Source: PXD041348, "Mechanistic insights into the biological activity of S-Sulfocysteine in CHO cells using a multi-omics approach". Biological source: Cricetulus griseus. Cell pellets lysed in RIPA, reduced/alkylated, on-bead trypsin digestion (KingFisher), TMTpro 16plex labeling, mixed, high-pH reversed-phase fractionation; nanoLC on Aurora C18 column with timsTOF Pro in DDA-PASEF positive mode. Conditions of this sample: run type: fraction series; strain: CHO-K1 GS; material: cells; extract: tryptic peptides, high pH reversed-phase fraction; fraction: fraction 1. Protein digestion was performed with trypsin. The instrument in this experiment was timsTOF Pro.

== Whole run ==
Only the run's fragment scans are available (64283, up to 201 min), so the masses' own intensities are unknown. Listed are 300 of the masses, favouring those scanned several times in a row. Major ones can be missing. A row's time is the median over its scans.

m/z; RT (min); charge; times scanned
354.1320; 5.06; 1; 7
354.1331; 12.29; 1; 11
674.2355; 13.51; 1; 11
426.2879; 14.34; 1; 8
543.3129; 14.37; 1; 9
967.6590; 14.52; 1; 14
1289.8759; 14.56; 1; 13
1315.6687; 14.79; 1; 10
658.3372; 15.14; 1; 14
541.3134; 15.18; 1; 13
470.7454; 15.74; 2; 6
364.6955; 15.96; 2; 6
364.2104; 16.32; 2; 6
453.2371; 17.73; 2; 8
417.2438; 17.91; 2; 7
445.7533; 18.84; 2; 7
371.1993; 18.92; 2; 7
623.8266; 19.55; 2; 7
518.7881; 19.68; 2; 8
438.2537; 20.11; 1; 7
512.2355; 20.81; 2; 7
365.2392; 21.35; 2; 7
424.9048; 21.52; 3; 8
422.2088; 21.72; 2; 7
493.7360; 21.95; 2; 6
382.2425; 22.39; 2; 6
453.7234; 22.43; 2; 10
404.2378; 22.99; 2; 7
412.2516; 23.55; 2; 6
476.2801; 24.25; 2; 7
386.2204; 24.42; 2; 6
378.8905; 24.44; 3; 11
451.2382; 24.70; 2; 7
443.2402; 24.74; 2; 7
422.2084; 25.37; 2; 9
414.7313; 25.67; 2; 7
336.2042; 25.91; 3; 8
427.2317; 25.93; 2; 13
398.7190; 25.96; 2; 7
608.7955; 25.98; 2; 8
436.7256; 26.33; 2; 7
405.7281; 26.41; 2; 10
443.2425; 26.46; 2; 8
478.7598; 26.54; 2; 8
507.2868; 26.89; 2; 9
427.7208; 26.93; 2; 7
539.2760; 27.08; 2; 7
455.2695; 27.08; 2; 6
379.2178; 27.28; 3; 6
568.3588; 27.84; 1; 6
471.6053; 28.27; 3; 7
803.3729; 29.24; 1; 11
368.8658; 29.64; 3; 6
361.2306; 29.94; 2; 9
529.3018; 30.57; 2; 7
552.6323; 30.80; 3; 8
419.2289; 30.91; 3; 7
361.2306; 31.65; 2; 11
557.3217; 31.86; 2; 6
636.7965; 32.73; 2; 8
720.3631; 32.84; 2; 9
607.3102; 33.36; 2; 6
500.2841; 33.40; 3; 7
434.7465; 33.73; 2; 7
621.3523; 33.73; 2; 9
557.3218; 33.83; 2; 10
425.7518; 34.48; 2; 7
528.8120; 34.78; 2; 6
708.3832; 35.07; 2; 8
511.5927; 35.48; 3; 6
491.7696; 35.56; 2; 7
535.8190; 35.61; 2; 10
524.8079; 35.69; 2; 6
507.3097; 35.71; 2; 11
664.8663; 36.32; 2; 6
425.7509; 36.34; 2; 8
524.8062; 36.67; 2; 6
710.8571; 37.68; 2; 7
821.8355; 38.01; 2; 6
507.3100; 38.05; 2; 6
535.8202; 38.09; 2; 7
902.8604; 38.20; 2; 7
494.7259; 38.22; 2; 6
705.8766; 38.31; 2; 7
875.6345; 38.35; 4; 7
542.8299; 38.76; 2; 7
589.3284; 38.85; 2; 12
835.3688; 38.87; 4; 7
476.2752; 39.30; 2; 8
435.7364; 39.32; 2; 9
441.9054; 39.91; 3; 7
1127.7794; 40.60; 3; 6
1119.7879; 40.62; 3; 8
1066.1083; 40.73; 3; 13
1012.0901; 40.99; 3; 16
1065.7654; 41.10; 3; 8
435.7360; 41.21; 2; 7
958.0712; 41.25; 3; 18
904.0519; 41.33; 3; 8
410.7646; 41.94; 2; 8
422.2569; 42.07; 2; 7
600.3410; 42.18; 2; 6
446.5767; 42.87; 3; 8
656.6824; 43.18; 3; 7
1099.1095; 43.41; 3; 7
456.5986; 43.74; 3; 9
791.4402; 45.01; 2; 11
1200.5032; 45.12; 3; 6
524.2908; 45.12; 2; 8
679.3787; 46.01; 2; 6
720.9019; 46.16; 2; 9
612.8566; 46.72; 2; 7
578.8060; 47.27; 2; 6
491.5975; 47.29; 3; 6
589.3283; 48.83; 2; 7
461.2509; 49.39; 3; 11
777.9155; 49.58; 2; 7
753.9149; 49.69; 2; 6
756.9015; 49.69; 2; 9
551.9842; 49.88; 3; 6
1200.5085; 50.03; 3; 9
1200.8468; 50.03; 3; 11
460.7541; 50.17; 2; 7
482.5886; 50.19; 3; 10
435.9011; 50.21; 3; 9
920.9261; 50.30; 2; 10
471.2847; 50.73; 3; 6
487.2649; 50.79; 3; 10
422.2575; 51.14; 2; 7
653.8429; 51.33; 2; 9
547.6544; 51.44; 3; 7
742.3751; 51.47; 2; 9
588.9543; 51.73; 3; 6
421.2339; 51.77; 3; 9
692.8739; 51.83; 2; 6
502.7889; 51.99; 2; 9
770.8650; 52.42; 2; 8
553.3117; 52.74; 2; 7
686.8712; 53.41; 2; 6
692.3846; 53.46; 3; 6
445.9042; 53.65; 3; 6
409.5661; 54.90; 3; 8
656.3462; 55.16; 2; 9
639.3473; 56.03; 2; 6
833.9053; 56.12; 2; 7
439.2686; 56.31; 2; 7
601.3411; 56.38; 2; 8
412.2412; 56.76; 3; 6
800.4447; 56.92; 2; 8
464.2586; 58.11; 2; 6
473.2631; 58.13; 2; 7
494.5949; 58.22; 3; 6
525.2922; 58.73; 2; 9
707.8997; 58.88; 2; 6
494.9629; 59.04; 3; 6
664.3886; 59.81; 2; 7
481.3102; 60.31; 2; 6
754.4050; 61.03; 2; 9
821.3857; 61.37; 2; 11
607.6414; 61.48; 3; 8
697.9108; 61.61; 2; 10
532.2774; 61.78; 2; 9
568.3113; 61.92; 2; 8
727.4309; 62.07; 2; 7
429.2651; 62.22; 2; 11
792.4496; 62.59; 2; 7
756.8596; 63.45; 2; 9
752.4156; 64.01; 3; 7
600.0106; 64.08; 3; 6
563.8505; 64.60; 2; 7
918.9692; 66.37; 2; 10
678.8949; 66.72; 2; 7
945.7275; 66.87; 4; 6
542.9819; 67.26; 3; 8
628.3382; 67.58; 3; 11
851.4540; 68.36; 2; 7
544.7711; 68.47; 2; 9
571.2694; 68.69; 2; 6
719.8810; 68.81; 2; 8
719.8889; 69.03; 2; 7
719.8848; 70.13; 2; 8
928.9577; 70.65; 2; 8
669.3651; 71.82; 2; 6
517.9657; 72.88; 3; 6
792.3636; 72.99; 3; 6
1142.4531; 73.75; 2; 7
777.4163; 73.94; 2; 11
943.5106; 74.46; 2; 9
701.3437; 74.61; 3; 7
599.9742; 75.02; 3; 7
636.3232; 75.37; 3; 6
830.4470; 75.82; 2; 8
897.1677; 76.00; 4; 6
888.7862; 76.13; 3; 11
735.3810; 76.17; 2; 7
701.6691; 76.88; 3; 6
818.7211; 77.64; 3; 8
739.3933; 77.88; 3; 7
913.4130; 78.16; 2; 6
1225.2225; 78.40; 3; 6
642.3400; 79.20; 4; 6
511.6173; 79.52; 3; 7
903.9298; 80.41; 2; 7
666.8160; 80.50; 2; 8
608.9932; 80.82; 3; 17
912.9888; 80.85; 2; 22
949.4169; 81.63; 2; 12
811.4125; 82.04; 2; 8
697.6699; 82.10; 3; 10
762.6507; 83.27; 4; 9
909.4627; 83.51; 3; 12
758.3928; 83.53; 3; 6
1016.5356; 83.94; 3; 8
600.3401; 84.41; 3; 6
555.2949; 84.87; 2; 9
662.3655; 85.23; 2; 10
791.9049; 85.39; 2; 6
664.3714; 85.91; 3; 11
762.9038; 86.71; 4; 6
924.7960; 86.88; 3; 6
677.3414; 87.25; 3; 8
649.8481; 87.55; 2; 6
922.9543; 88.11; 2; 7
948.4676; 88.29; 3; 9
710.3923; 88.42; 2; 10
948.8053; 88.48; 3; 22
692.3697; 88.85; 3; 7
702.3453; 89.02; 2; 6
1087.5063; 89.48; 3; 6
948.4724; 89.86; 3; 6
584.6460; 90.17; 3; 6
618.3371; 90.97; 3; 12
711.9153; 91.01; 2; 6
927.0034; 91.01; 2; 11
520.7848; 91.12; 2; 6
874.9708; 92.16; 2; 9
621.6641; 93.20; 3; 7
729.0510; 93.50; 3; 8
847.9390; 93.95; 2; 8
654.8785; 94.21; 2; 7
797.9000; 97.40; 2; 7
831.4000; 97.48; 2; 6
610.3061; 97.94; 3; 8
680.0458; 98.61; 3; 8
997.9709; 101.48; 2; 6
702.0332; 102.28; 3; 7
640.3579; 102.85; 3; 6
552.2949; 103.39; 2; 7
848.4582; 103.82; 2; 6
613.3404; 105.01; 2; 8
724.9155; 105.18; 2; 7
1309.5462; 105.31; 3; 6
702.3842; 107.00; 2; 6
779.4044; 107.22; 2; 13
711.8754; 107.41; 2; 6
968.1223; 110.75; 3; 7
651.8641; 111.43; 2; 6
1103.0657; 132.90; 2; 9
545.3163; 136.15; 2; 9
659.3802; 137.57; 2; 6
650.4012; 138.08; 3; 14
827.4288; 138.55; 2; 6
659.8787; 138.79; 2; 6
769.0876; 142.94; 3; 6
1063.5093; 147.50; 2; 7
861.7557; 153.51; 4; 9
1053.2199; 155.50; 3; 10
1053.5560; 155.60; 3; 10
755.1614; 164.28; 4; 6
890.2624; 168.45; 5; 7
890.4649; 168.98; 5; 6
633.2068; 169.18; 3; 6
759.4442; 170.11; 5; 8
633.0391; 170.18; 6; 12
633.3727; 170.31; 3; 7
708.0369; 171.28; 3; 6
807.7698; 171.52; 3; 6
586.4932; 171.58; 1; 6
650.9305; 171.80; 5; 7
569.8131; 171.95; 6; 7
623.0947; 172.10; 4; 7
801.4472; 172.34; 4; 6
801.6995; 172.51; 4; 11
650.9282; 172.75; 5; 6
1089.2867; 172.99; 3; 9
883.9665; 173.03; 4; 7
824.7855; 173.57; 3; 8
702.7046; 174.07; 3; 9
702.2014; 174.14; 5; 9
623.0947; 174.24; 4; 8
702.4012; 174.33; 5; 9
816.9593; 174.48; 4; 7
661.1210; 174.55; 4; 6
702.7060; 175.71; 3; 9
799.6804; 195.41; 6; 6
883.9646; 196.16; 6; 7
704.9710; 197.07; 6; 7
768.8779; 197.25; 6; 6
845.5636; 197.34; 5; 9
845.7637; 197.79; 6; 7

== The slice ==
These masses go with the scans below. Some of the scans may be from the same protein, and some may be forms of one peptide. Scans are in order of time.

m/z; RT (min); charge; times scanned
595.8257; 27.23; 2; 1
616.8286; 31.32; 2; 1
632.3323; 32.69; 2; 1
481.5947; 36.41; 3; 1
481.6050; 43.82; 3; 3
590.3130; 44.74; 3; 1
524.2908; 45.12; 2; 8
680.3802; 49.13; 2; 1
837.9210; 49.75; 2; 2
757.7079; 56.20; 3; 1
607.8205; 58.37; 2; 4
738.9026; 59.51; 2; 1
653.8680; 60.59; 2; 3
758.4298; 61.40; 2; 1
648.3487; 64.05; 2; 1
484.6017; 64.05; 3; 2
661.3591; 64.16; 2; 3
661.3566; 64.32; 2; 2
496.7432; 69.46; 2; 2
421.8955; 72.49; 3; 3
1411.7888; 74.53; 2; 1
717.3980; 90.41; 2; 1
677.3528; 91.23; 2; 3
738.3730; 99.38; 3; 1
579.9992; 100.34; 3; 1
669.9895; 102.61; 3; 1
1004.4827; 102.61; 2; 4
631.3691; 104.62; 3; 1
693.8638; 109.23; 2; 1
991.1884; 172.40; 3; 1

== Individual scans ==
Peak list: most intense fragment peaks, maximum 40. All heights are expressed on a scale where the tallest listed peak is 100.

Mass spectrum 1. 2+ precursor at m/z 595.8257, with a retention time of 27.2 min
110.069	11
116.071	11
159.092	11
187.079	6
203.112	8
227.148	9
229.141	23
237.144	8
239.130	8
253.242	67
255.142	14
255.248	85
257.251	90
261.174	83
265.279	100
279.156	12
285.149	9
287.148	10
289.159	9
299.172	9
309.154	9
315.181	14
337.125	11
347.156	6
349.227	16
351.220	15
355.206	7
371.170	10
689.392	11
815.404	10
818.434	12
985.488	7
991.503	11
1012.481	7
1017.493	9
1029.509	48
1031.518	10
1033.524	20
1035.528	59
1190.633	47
Fragment assignments: y2-NH3 (255.142) | y3-H2O (355.206) | b5 (689.392) | y8 (815.404) | b6 (818.434)
Assignment: (tmtpro)-AAGQGETPR (high, 90%)
Source protein: Transmembrane protein 245 (Tmem245, A0A8C2MMA4)

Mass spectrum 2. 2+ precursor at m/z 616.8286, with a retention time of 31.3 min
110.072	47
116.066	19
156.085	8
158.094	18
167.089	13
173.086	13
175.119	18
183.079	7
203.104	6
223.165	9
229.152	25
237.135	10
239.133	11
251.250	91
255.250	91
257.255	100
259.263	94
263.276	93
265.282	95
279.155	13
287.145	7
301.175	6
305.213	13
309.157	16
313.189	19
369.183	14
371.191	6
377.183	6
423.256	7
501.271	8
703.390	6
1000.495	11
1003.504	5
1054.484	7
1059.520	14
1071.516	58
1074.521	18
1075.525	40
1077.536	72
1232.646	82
Fragment assignments: y1-NH3 (158.094) | y1 (175.119) | cleaved tag (305.213) | y5 (501.271)
Assignment: (tmtpro)-GGPSEAASPR (low, 60%)
Source protein: Transmembrane protein 245 (Tmem245, A0A8C2MMA4), if the peptide is right

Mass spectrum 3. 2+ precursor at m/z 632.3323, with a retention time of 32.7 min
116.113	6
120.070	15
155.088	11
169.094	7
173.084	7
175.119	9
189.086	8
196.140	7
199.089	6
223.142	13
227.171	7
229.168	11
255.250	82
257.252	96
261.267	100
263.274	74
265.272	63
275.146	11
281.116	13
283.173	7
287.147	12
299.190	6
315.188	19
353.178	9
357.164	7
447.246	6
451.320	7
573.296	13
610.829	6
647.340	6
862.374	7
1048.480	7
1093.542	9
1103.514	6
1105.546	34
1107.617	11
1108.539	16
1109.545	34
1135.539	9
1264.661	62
Fragment assignments: y1 (175.119)
Assignment: (tmtpro)-GQLQENDR (very low, 30%)
Source protein: Zona occludens protein 1 (Tjp1, A0A8C2QDQ7), if the peptide is right

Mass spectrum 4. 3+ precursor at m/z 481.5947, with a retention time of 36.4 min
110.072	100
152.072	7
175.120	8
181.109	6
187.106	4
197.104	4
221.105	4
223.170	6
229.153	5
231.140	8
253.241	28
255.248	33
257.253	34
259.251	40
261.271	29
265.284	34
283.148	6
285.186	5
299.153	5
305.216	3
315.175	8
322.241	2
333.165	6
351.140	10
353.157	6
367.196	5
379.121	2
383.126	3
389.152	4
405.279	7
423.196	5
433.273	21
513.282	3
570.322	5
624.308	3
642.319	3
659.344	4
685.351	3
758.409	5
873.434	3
Fragment assignments: imm. H (110.072) | y1 (175.120) | a1 (405.279) | b1 (433.273) | y4-H2O (513.282) | b2 (570.322) | y5-NH3 (642.319) | y5 (659.344) | b3 (685.351) | y6 (758.409) | y7 (873.434)
Assignment: (tmtpro)-QHDVQELNR (very high, 99%)
Source protein: Ubiquitin carboxyl-terminal hydrolase 40 (Usp40, A0A8C2LMQ1)

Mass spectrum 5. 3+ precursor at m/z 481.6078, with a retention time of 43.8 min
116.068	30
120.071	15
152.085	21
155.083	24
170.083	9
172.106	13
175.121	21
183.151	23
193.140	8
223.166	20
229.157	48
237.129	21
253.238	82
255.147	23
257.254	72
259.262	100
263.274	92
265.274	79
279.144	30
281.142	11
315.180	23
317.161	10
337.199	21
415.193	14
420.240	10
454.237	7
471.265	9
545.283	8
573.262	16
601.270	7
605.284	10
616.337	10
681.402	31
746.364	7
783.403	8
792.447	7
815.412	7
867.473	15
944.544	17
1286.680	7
Fragment assignments: y3++ (172.106) | y1 (175.121) | y2-NH3 (255.147) | b1 (420.240) | y4-NH3 (454.237) | y4 (471.265) | b3-NH3 (616.337) | y6 (681.402) | y7-H2O (792.447) | y8 (867.473)
Assignment: (tmtpro)-DRGEPLQAPR (high, 90%)
Source protein: Gag polyprotein (gag, A0A7T1TE35)

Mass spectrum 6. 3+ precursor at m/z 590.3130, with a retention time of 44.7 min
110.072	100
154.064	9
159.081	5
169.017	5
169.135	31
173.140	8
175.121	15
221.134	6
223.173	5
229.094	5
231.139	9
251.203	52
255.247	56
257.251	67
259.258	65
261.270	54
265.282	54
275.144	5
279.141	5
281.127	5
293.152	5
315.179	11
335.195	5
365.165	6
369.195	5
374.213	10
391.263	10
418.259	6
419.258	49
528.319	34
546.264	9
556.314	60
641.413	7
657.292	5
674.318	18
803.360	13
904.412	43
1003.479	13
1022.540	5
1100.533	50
Fragment assignments: imm. H (110.072) | y1 (175.121) | y3 (374.213) | a1 (391.263) | b1 (419.258) | a2 (528.319) | y5 (546.264) | b2 (556.314) | a3 (641.413) | y6-NH3 (657.292) | y6 (674.318) | y7 (803.360) | y8 (904.412) | y9 (1003.479) | y10 (1100.533)
Assignment: (tmtpro)-NHIPVTEQGDAQR (very high, 99%)
Source protein: Gem-associated protein 6 (Gemin6, A0A9J7GCC8)

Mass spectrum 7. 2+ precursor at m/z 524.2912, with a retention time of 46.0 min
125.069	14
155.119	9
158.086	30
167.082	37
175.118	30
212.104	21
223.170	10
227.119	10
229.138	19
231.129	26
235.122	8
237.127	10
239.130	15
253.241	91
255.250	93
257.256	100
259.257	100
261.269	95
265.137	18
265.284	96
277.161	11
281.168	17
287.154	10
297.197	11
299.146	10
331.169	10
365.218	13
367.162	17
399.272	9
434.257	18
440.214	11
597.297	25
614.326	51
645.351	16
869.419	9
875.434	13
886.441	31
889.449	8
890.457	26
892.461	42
Fragment assignments: none made
Assignment: no peptide assigned

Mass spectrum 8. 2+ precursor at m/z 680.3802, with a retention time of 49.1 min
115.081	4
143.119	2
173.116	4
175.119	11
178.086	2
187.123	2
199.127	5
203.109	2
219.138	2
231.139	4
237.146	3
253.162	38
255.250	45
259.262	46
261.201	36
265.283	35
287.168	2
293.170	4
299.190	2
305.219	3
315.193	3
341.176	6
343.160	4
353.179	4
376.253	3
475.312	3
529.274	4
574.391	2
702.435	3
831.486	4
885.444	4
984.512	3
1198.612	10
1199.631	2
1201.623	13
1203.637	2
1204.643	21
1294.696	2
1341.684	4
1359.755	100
Fragment assignments: y1 (175.119) | b1 (376.253) | b2 (475.312) | y4 (529.274) | b3 (574.391) | b4 (702.435) | b5 (831.486) | y7 (885.444) | y8 (984.512) | prec (1359.755)
Assignment: (tmtpro)-AVVQEQPER (high, 90%)
Source protein: Chromosome transmission fidelity protein 18 homolog (Chtf18, G3HBV4)

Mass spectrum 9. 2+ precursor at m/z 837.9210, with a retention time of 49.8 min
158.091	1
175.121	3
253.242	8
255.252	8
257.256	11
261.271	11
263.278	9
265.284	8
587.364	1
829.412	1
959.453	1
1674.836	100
Fragment assignments: y1-NH3 (158.091) | y1 (175.121) | prec-NH3++ (829.412) | y8 (959.453) | prec (1674.836)
Assignment: (tmtpro)-GGPAEGQLQENDR (low, 60%)
Source protein: Zona occludens protein 1 (Tjp1, A0A8C2QDQ7), if the peptide is right

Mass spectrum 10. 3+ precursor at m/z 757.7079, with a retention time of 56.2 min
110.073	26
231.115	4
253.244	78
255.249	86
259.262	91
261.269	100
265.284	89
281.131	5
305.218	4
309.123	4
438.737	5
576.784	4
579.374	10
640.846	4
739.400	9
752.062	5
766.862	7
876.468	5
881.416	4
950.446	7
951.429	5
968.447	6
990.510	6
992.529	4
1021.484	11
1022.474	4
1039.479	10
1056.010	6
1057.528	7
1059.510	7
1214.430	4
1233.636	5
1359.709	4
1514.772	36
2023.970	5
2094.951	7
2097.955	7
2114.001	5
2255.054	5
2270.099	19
Fragment assignments: imm. H (110.073) | y4++ (438.737) | y2 (579.374) | y3 (739.400) | b12++ (766.862) | y4 (876.468) | b6 (881.416) | b7-H2O (950.446) | b7 (968.447) | y5 (990.510) | b8-H2O (1021.484) | b8 (1039.479)
Assignment: (tmtpro)-GTDSSESALENHC(cam)QK(tmtpro) (high, 90%)
Source protein: Remodeling and spacing factor 1 (A0A8C2LNM1)

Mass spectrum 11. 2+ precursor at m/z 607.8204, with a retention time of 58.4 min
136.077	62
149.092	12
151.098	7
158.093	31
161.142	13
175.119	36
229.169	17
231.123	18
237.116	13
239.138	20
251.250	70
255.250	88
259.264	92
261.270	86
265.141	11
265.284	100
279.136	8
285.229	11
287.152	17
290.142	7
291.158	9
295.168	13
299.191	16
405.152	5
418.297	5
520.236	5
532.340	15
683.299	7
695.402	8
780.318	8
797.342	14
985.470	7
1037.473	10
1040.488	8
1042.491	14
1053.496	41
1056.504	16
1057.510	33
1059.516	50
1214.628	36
Fragment assignments: imm. Y (136.077) | y1-NH3 (158.093) | y1 (175.119) | y2 (290.142) | b1 (418.297) | y4 (520.236) | b2 (532.340) | y5 (683.299) | b3 (695.402) | y6-NH3 (780.318) | y6 (797.342) | prec (1214.628)
Assignment: (tmtpro)-INYTEDR (very high, 99%)
Source protein: Glucose-6-phosphate isomerase (GPI, P50309)

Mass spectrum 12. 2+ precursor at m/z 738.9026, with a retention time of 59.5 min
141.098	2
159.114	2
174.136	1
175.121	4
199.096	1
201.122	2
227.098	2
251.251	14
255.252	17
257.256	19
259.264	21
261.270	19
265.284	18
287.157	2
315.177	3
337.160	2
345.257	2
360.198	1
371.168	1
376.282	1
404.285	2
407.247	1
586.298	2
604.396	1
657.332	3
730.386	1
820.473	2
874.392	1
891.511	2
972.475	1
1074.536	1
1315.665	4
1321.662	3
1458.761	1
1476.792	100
Fragment assignments: y1 (175.121) | y3 (360.198) | a1 (376.282) | b1 (404.285) | y5 (586.298) | b3 (604.396) | y6 (657.332) | prec-NH3++ (730.386) | b5 (820.473) | b6 (891.511) | y9 (972.475) | prec (1476.792)
Assignment: (tmtpro)-VTVSEAPEGQR (high, 90%)
Source protein: Oxysterol-binding protein (A0A8C2M2K7)

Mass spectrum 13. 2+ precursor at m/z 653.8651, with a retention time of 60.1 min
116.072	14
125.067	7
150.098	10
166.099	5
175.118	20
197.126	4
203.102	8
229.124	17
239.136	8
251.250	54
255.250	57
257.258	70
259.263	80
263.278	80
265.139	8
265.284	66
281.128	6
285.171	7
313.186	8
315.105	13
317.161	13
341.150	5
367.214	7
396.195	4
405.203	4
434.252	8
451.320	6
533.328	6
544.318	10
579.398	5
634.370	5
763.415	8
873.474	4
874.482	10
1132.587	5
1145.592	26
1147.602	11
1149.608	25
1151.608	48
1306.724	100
Fragment assignments: y1 (175.118) | b1 (434.252) | b2 (533.328) | y4 (544.318) | b3 (634.370) | b4 (763.415) | y7 (873.474) | prec (1306.724)
Assignment: (tmtpro)-EVTELQQR (high, 90%)
Source protein: Protein Hook homolog 2 isoform X1 (Hook2, A0A9J7GU32)

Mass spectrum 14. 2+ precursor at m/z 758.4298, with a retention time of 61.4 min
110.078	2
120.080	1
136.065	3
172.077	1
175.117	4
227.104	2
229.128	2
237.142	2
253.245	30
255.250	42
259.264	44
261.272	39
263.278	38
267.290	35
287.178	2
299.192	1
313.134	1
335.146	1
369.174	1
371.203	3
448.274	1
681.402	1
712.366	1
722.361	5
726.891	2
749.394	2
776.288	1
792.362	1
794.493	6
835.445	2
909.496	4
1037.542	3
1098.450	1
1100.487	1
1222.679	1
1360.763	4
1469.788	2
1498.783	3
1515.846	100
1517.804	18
Fragment assignments: y3 (681.402) | b4 (722.361) | y4 (794.493) | b5 (835.445) | prec (1515.846)
Assignment: (tmtpro)-SSQDITEK(tmtpro) (high, 90%)
Source protein: Remodeling and spacing factor 1 (A0A8C2LNM1)

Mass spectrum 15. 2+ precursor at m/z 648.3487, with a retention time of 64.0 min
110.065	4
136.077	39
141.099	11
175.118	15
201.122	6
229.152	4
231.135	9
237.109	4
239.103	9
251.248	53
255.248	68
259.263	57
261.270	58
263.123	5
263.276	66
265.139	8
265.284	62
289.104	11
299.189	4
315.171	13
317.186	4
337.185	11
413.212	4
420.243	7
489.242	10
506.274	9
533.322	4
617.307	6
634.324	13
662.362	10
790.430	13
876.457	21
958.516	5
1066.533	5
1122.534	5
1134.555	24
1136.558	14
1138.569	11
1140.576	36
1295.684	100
Fragment assignments: imm. Y (136.077) | y1 (175.118) | b1 (420.243) | y4-NH3 (489.242) | y4 (506.274) | b2 (533.322) | y5-NH3 (617.307) | y5 (634.324) | b3 (662.362) | b4 (790.430) | y7 (876.457) | b6 (958.516) | prec (1295.684)
Assignment: (tmtpro)-DLEQPAYR (very high, 99%)
Source protein: Zona occludens protein 1 (Tjp1, A0A8C2QDQ7)

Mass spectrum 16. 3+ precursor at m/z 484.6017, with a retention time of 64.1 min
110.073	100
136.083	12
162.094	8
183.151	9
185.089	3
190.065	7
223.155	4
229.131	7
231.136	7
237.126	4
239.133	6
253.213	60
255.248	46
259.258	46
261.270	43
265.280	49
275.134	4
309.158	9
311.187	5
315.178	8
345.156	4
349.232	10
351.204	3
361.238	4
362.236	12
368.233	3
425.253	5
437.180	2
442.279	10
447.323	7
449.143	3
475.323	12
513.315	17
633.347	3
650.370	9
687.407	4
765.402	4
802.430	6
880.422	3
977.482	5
Fragment assignments: imm. H (110.073) | b1 (362.236) | y3-NH3 (368.233) | y4-NH3 (425.253) | y4 (442.279) | a2 (447.323) | b2 (475.323) | y5 (513.315) | y6-NH3 (633.347) | y6 (650.370) | b4 (687.407) | y7 (765.402) | b5 (802.430) | y8 (880.422) | y9 (977.482)
Assignment: (tmtpro)-GLPDDHAGPIR (very high, 99%)
Source protein: Alanyl-tRNA editing protein Aarsd1 (LOC100752322, G3HLZ7)

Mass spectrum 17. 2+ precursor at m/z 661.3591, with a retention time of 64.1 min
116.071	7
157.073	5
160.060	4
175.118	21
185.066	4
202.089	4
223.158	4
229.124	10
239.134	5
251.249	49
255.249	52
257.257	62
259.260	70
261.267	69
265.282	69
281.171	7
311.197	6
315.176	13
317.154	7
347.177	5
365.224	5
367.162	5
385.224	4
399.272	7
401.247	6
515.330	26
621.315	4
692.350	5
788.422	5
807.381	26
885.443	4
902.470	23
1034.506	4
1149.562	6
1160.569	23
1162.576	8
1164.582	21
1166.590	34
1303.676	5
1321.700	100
Fragment assignments: y1 (175.118) | y3-NH3 (385.224) | y4 (515.330) | b3 (621.315) | b4 (692.350) | y7 (788.422) | b5 (807.381) | y8-NH3 (885.443) | y8 (902.470) | b7 (1034.506) | prec (1321.700)
Assignment: (tmtpro)-DNSADINLR (high, 90%)
Source protein: Glucose-6-phosphate isomerase (GPI, P50309)

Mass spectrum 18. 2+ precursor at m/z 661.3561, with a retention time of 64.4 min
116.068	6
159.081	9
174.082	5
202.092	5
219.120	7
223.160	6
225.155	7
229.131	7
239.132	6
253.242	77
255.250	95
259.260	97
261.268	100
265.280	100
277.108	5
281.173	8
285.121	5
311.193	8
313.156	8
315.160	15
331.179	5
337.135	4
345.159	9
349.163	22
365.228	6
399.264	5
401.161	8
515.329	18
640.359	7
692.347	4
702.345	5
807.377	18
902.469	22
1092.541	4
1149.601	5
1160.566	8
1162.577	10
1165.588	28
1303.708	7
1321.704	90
Same precursor as scan 17 and at about the same time. Recurring here: scan 17's b4, b5, y4 and y8.
Fragment assignments: y4 (515.329) | b4 (692.347) | b5 (807.377) | y8 (902.469) | prec (1321.704)
Assignment: (tmtpro)-DNSADINLR (high, 90%)
Source protein: Glucose-6-phosphate isomerase (GPI, P50309)

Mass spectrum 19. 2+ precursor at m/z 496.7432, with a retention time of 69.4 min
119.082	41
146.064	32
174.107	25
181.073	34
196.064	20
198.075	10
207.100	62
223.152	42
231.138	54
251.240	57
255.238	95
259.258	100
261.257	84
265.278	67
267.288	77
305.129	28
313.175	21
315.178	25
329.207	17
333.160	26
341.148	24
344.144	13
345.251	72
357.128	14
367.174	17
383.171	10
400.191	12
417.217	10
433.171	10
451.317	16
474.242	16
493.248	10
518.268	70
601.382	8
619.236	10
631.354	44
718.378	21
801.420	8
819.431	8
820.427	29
Fragment assignments: a1 (146.064) | y3-NH3 (400.191) | y3 (417.217) | y4 (518.268) | y5 (631.354) | y6 (718.378) | y7-H2O (801.420) | y7 (819.431)
Assignment: (ac)-MTSLTQNR (very high, 99%)
Source protein: Glucose-6-phosphate isomerase (GPI, P50309)

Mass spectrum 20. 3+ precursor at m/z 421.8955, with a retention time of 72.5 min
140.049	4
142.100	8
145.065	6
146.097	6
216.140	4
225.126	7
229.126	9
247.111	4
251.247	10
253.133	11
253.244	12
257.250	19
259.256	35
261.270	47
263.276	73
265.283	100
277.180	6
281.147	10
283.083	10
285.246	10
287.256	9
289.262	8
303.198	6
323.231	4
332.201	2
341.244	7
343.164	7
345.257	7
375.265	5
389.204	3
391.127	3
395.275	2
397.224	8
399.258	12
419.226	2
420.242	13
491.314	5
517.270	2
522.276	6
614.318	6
Fragment assignments: b1 (420.242) | a2 (491.314) | y4 (517.270) | y5 (614.318)
Assignment: (tmtpro)-DVMPEVNR (high, 90%)
Source protein: Glucose-6-phosphate isomerase (GPI, P50309)

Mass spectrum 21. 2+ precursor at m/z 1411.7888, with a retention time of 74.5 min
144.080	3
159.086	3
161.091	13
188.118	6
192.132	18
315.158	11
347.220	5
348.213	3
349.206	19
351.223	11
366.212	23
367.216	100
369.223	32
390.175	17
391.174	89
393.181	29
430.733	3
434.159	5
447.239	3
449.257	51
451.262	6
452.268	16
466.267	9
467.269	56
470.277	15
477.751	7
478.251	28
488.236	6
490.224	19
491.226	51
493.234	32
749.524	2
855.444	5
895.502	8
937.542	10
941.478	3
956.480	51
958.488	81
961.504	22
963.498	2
Fragment assignments: none made
Assignment: not identified

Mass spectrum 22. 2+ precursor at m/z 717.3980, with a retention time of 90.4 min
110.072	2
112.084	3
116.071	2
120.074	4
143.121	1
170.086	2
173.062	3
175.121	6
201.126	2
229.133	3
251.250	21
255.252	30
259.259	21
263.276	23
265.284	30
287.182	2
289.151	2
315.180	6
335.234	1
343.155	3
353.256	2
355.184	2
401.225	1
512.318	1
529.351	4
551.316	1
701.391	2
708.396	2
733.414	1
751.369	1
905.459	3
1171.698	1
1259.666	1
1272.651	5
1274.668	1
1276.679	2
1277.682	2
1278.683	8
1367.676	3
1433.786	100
Fragment assignments: y1 (175.121) | y4-NH3 (512.318) | y4 (529.351) | y6 (701.391) | prec-H2O++ (708.396) | b4 (733.414) | b6 (905.459) | b9 (1259.666)
Assignment: (tmtpro)-GLEEGDQILR (low, 45%)
Source protein: Zona occludens protein 1 (Tjp1, A0A8C2QDQ7), if the peptide is right

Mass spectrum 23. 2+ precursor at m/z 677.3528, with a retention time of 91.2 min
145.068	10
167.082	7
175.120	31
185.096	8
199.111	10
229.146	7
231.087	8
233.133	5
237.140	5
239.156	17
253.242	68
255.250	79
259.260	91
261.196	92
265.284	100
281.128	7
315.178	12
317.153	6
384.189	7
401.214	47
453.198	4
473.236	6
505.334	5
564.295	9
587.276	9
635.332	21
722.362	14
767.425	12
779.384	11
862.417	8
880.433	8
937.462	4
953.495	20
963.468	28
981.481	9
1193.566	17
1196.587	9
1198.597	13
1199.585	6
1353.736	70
Fragment assignments: y1 (175.120) | y3-NH3 (384.189) | y3 (401.214) | b2 (505.334) | y5 (587.276) | b4 (767.425) | b6 (953.495)
Assignment: (tmtpro)-SLFDADPER (high, 90%)
Source protein: Glucose-6-phosphate isomerase (GPI, P50309)

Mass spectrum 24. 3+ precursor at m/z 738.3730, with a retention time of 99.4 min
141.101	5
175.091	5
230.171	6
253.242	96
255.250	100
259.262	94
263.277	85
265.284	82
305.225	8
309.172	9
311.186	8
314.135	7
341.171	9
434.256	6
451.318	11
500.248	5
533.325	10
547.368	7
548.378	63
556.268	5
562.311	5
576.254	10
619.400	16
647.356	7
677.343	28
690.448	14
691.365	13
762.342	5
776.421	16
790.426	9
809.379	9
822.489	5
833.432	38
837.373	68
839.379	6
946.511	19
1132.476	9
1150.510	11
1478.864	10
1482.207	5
Fragment assignments: int. PTD (314.135) | y1 (451.318) | y2 (548.378) | b3 (562.311) | y3 (619.400) | b4 (677.343) | y4 (690.448) | a5 (809.379) | b5 (837.373) | b8-H2O (1132.476) | b8 (1150.510)
Assignment: (tmtpro)-GEADC(cam)PTDLEMAAPK(tmtpro) (very high, 98%)
Source protein: Nucleolar transcription factor 1 (UBF1, Q60459)

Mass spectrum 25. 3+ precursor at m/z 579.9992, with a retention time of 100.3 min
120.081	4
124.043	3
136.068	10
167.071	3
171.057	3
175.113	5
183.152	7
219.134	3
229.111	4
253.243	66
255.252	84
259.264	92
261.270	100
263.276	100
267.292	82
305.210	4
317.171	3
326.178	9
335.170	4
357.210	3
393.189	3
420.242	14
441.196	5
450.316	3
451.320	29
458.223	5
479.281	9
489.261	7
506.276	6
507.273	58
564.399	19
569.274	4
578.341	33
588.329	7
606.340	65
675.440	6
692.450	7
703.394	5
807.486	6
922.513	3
Fragment assignments: b1 (420.242) | int. PLDD (441.196) | y1 (451.320) | a2 (479.281) | b2-H2O (489.261) | b2 (507.273) | y2 (564.399) | a3 (578.341) | b3-H2O (588.329) | b3 (606.340) | y3-NH3 (675.440) | y3 (692.450) | b4 (703.394) | y4 (807.486) | y5 (922.513)
Assignment: (tmtpro)-DSVPLDDQLK(tmtpro) (very high, 99%)
Source protein: GPI transamidase component PIG-S (Pigs, G3IK45)

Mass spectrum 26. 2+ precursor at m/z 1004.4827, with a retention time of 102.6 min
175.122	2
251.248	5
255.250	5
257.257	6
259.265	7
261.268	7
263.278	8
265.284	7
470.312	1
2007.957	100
Fragment assignments: y1 (175.122) | y4 (470.312) | prec (2007.957)
Assignment: (tmtpro)-SWC(cam)PDC(cam)VEAEPVVR (low, 60%)
Source protein: Thioredoxin domain-containing protein 17 (I79_013736, G3HSA7), if the peptide is right

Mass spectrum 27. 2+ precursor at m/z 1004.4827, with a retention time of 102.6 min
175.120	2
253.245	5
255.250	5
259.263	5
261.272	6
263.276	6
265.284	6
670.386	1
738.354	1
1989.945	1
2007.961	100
Fragment assignments: y1 (175.120) | y6 (670.386) | b3 (738.354) | prec (2007.961)
Assignment: (tmtpro)-SWC(cam)PDC(cam)VEAEPVVR (low, 60%)
Source protein: Thioredoxin domain-containing protein 17 (I79_013736, G3HSA7), if the peptide is right

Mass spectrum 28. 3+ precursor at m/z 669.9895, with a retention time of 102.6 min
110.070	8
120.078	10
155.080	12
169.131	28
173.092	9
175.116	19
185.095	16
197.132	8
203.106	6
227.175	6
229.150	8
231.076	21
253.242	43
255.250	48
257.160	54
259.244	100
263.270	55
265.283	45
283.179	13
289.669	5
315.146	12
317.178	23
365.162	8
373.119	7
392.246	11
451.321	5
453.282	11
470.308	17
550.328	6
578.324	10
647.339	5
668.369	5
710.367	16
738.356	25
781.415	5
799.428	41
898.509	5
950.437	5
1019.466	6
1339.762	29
Fragment assignments: y1 (175.116) | y2-NH3 (257.160) | int. C(cam)PD (373.119) | b1 (392.246) | y4-NH3 (453.282) | y4 (470.308) | a2 (550.328) | b2 (578.324) | a3 (710.367) | b3 (738.356) | y7-H2O (781.415) | y7 (799.428) | y8 (898.509) | b5 (950.437)
Assignment: (tmtpro)-SWC(cam)PDC(cam)VEAEPVVR (very high, 99%)
Source protein: Thioredoxin domain-containing protein 17 (I79_013736, G3HSA7)

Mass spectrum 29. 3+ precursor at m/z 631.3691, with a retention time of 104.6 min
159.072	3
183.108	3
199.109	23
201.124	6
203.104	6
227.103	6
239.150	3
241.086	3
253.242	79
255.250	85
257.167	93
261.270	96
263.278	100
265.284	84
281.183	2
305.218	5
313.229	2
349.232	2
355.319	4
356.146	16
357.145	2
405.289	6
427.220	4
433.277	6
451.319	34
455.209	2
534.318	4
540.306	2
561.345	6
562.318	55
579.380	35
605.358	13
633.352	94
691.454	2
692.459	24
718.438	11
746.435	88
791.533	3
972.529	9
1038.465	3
Fragment assignments: int. PEE (356.146) | b1 (433.277) | y1 (451.319) | a2 (534.318) | b2 (562.318) | y2 (579.380) | a3 (605.358) | b3 (633.352) | y3 (692.459) | a4 (718.438) | b4 (746.435) | y4 (791.533) | b6 (972.529)
Assignment: (tmtpro)-QEAIPEEVIQK(tmtpro) (very high, 99%)
Source protein: Insulin-degrading enzyme (Ide, A0A9J7JGJ6)

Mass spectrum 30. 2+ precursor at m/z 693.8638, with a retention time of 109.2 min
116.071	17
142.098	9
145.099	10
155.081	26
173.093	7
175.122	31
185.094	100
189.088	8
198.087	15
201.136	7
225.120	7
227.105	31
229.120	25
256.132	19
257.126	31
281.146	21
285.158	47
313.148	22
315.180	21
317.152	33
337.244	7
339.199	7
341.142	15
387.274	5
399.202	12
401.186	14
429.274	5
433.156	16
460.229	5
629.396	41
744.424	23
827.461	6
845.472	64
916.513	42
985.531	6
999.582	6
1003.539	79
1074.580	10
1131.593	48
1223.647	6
Fragment assignments: int. AT-CO (145.099) | int. AT-H2O (155.081) | int. AT (173.093) | y1 (175.122) | b2 (185.094) | int. DL (229.120) | b3 (256.132) | a4 (285.158) | b4 (313.148) | y3 (387.274) | y5 (629.396) | y6 (744.424) | y7-H2O (827.461) | y7 (845.472) | y8 (916.513) | y9-H2O (985.531) | y9 (1003.539) | y10 (1074.580) | y11 (1131.593)
Assignment: (ac)-AAAGASATDLELVR (very high, 99%)
Source protein: GPI transamidase component PIG-S (Pigs, G3IK45)

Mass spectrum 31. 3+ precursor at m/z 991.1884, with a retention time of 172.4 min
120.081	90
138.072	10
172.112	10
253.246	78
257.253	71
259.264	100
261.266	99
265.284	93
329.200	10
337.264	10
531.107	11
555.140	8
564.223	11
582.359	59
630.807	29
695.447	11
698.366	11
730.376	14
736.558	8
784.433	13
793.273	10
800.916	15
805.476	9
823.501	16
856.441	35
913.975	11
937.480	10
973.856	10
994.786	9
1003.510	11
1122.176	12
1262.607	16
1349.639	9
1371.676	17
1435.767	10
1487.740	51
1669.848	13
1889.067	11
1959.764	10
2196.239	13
Fragment assignments: imm. F (120.081) | int. C(cam)FQQ (564.223) | y2 (582.359) | y3 (695.447) | b3 (698.366) | y4 (823.501) | b5 (856.441) | b6 (1003.510) | b10 (1487.740)
Assignment: (tmtpro)-YETGTFQEQVLLC(cam)FQQLMK(tmtpro) (high, 90%)
Source protein: Thymidylate kinase (Dtymk, A0A8C2QBX0)

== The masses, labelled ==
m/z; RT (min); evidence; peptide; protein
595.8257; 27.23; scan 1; (tmtpro)-AAGQGETPR; Tmem245
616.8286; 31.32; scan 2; (tmtpro)-GGPSEAASPR (uncertain); Tmem245, if the peptide is right
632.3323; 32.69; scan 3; (tmtpro)-GQLQENDR (only a guess); Tjp1, if the peptide is right
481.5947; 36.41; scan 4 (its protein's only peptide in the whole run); (tmtpro)-QHDVQELNR; Usp40 (rests on one peptide)
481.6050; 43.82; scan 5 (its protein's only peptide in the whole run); (tmtpro)-DRGEPLQAPR; gag (rests on one peptide)
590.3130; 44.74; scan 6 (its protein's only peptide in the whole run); (tmtpro)-NHIPVTEQGDAQR; Gemin6 (rests on one peptide)
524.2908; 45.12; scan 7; no label; -
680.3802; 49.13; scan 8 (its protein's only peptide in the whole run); (tmtpro)-AVVQEQPER; Chtf18 (rests on one peptide)
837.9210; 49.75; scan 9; (tmtpro)-GGPAEGQLQENDR (uncertain); Tjp1, if the peptide is right
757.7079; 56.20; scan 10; (tmtpro)-GTDSSESALENHC(cam)QK(tmtpro); Remodeling and spacing factor 1 (A0A8C2LNM1)
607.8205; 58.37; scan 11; (tmtpro)-INYTEDR; GPI
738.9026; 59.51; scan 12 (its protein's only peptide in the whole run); (tmtpro)-VTVSEAPEGQR; Oxysterol-binding protein (A0A8C2M2K7) (rests on one peptide)
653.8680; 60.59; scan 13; (tmtpro)-EVTELQQR; Hook2
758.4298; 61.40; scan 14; (tmtpro)-SSQDITEK(tmtpro); Remodeling and spacing factor 1 (A0A8C2LNM1)
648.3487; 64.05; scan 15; (tmtpro)-DLEQPAYR; Tjp1
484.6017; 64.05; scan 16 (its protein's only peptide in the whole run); (tmtpro)-GLPDDHAGPIR; Alanyl-tRNA editing protein Aarsd1 (G3HLZ7) (rests on one peptide)
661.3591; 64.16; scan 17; (tmtpro)-DNSADINLR; GPI
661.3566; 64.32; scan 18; (tmtpro)-DNSADINLR; GPI
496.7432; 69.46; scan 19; (ac)-MTSLTQNR; GPI
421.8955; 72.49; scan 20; (tmtpro)-DVMPEVNR; GPI
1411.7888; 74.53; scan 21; no label; -
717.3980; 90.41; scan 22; (tmtpro)-GLEEGDQILR (only a guess); Tjp1, if the peptide is right
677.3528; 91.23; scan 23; (tmtpro)-SLFDADPER; GPI
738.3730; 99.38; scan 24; (tmtpro)-GEADC(cam)PTDLEMAAPK(tmtpro); UBF1
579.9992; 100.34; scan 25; (tmtpro)-DSVPLDDQLK(tmtpro); Pigs
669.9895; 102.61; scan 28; (tmtpro)-SWC(cam)PDC(cam)VEAEPVVR; Thioredoxin domain-containing protein 17 (G3HSA7)
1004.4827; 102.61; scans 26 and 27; (tmtpro)-SWC(cam)PDC(cam)VEAEPVVR (uncertain); Thioredoxin domain-containing protein 17 (G3HSA7), if the peptide is right
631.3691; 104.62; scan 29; (tmtpro)-QEAIPEEVIQK(tmtpro); Ide
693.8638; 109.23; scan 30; (ac)-AAAGASATDLELVR; Pigs
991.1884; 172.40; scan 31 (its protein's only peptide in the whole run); (tmtpro)-YETGTFQEQVLLC(cam)FQQLMK(tmtpro); Dtymk (rests on one peptide)

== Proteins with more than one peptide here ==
- Scans 10 and 14: 2 peptides of Remodeling and spacing factor 1 (A0A8C2LNM1). These scans cover residues 360-367 and 509-523 of its 1434 residues.
- Scans 11, 17, 18, 19, 20 and 23: 5 peptides of Glucose-6-phosphate isomerase (GPI, P50309). These scans cover residues 1-8, 19-36, 90-96 and 117-124 of its 558 residues.
- Scans 25 and 30: 2 peptides of GPI transamidase component PIG-S (Pigs, G3IK45). These scans cover residues 2-15 and 72-81 of its 555 residues.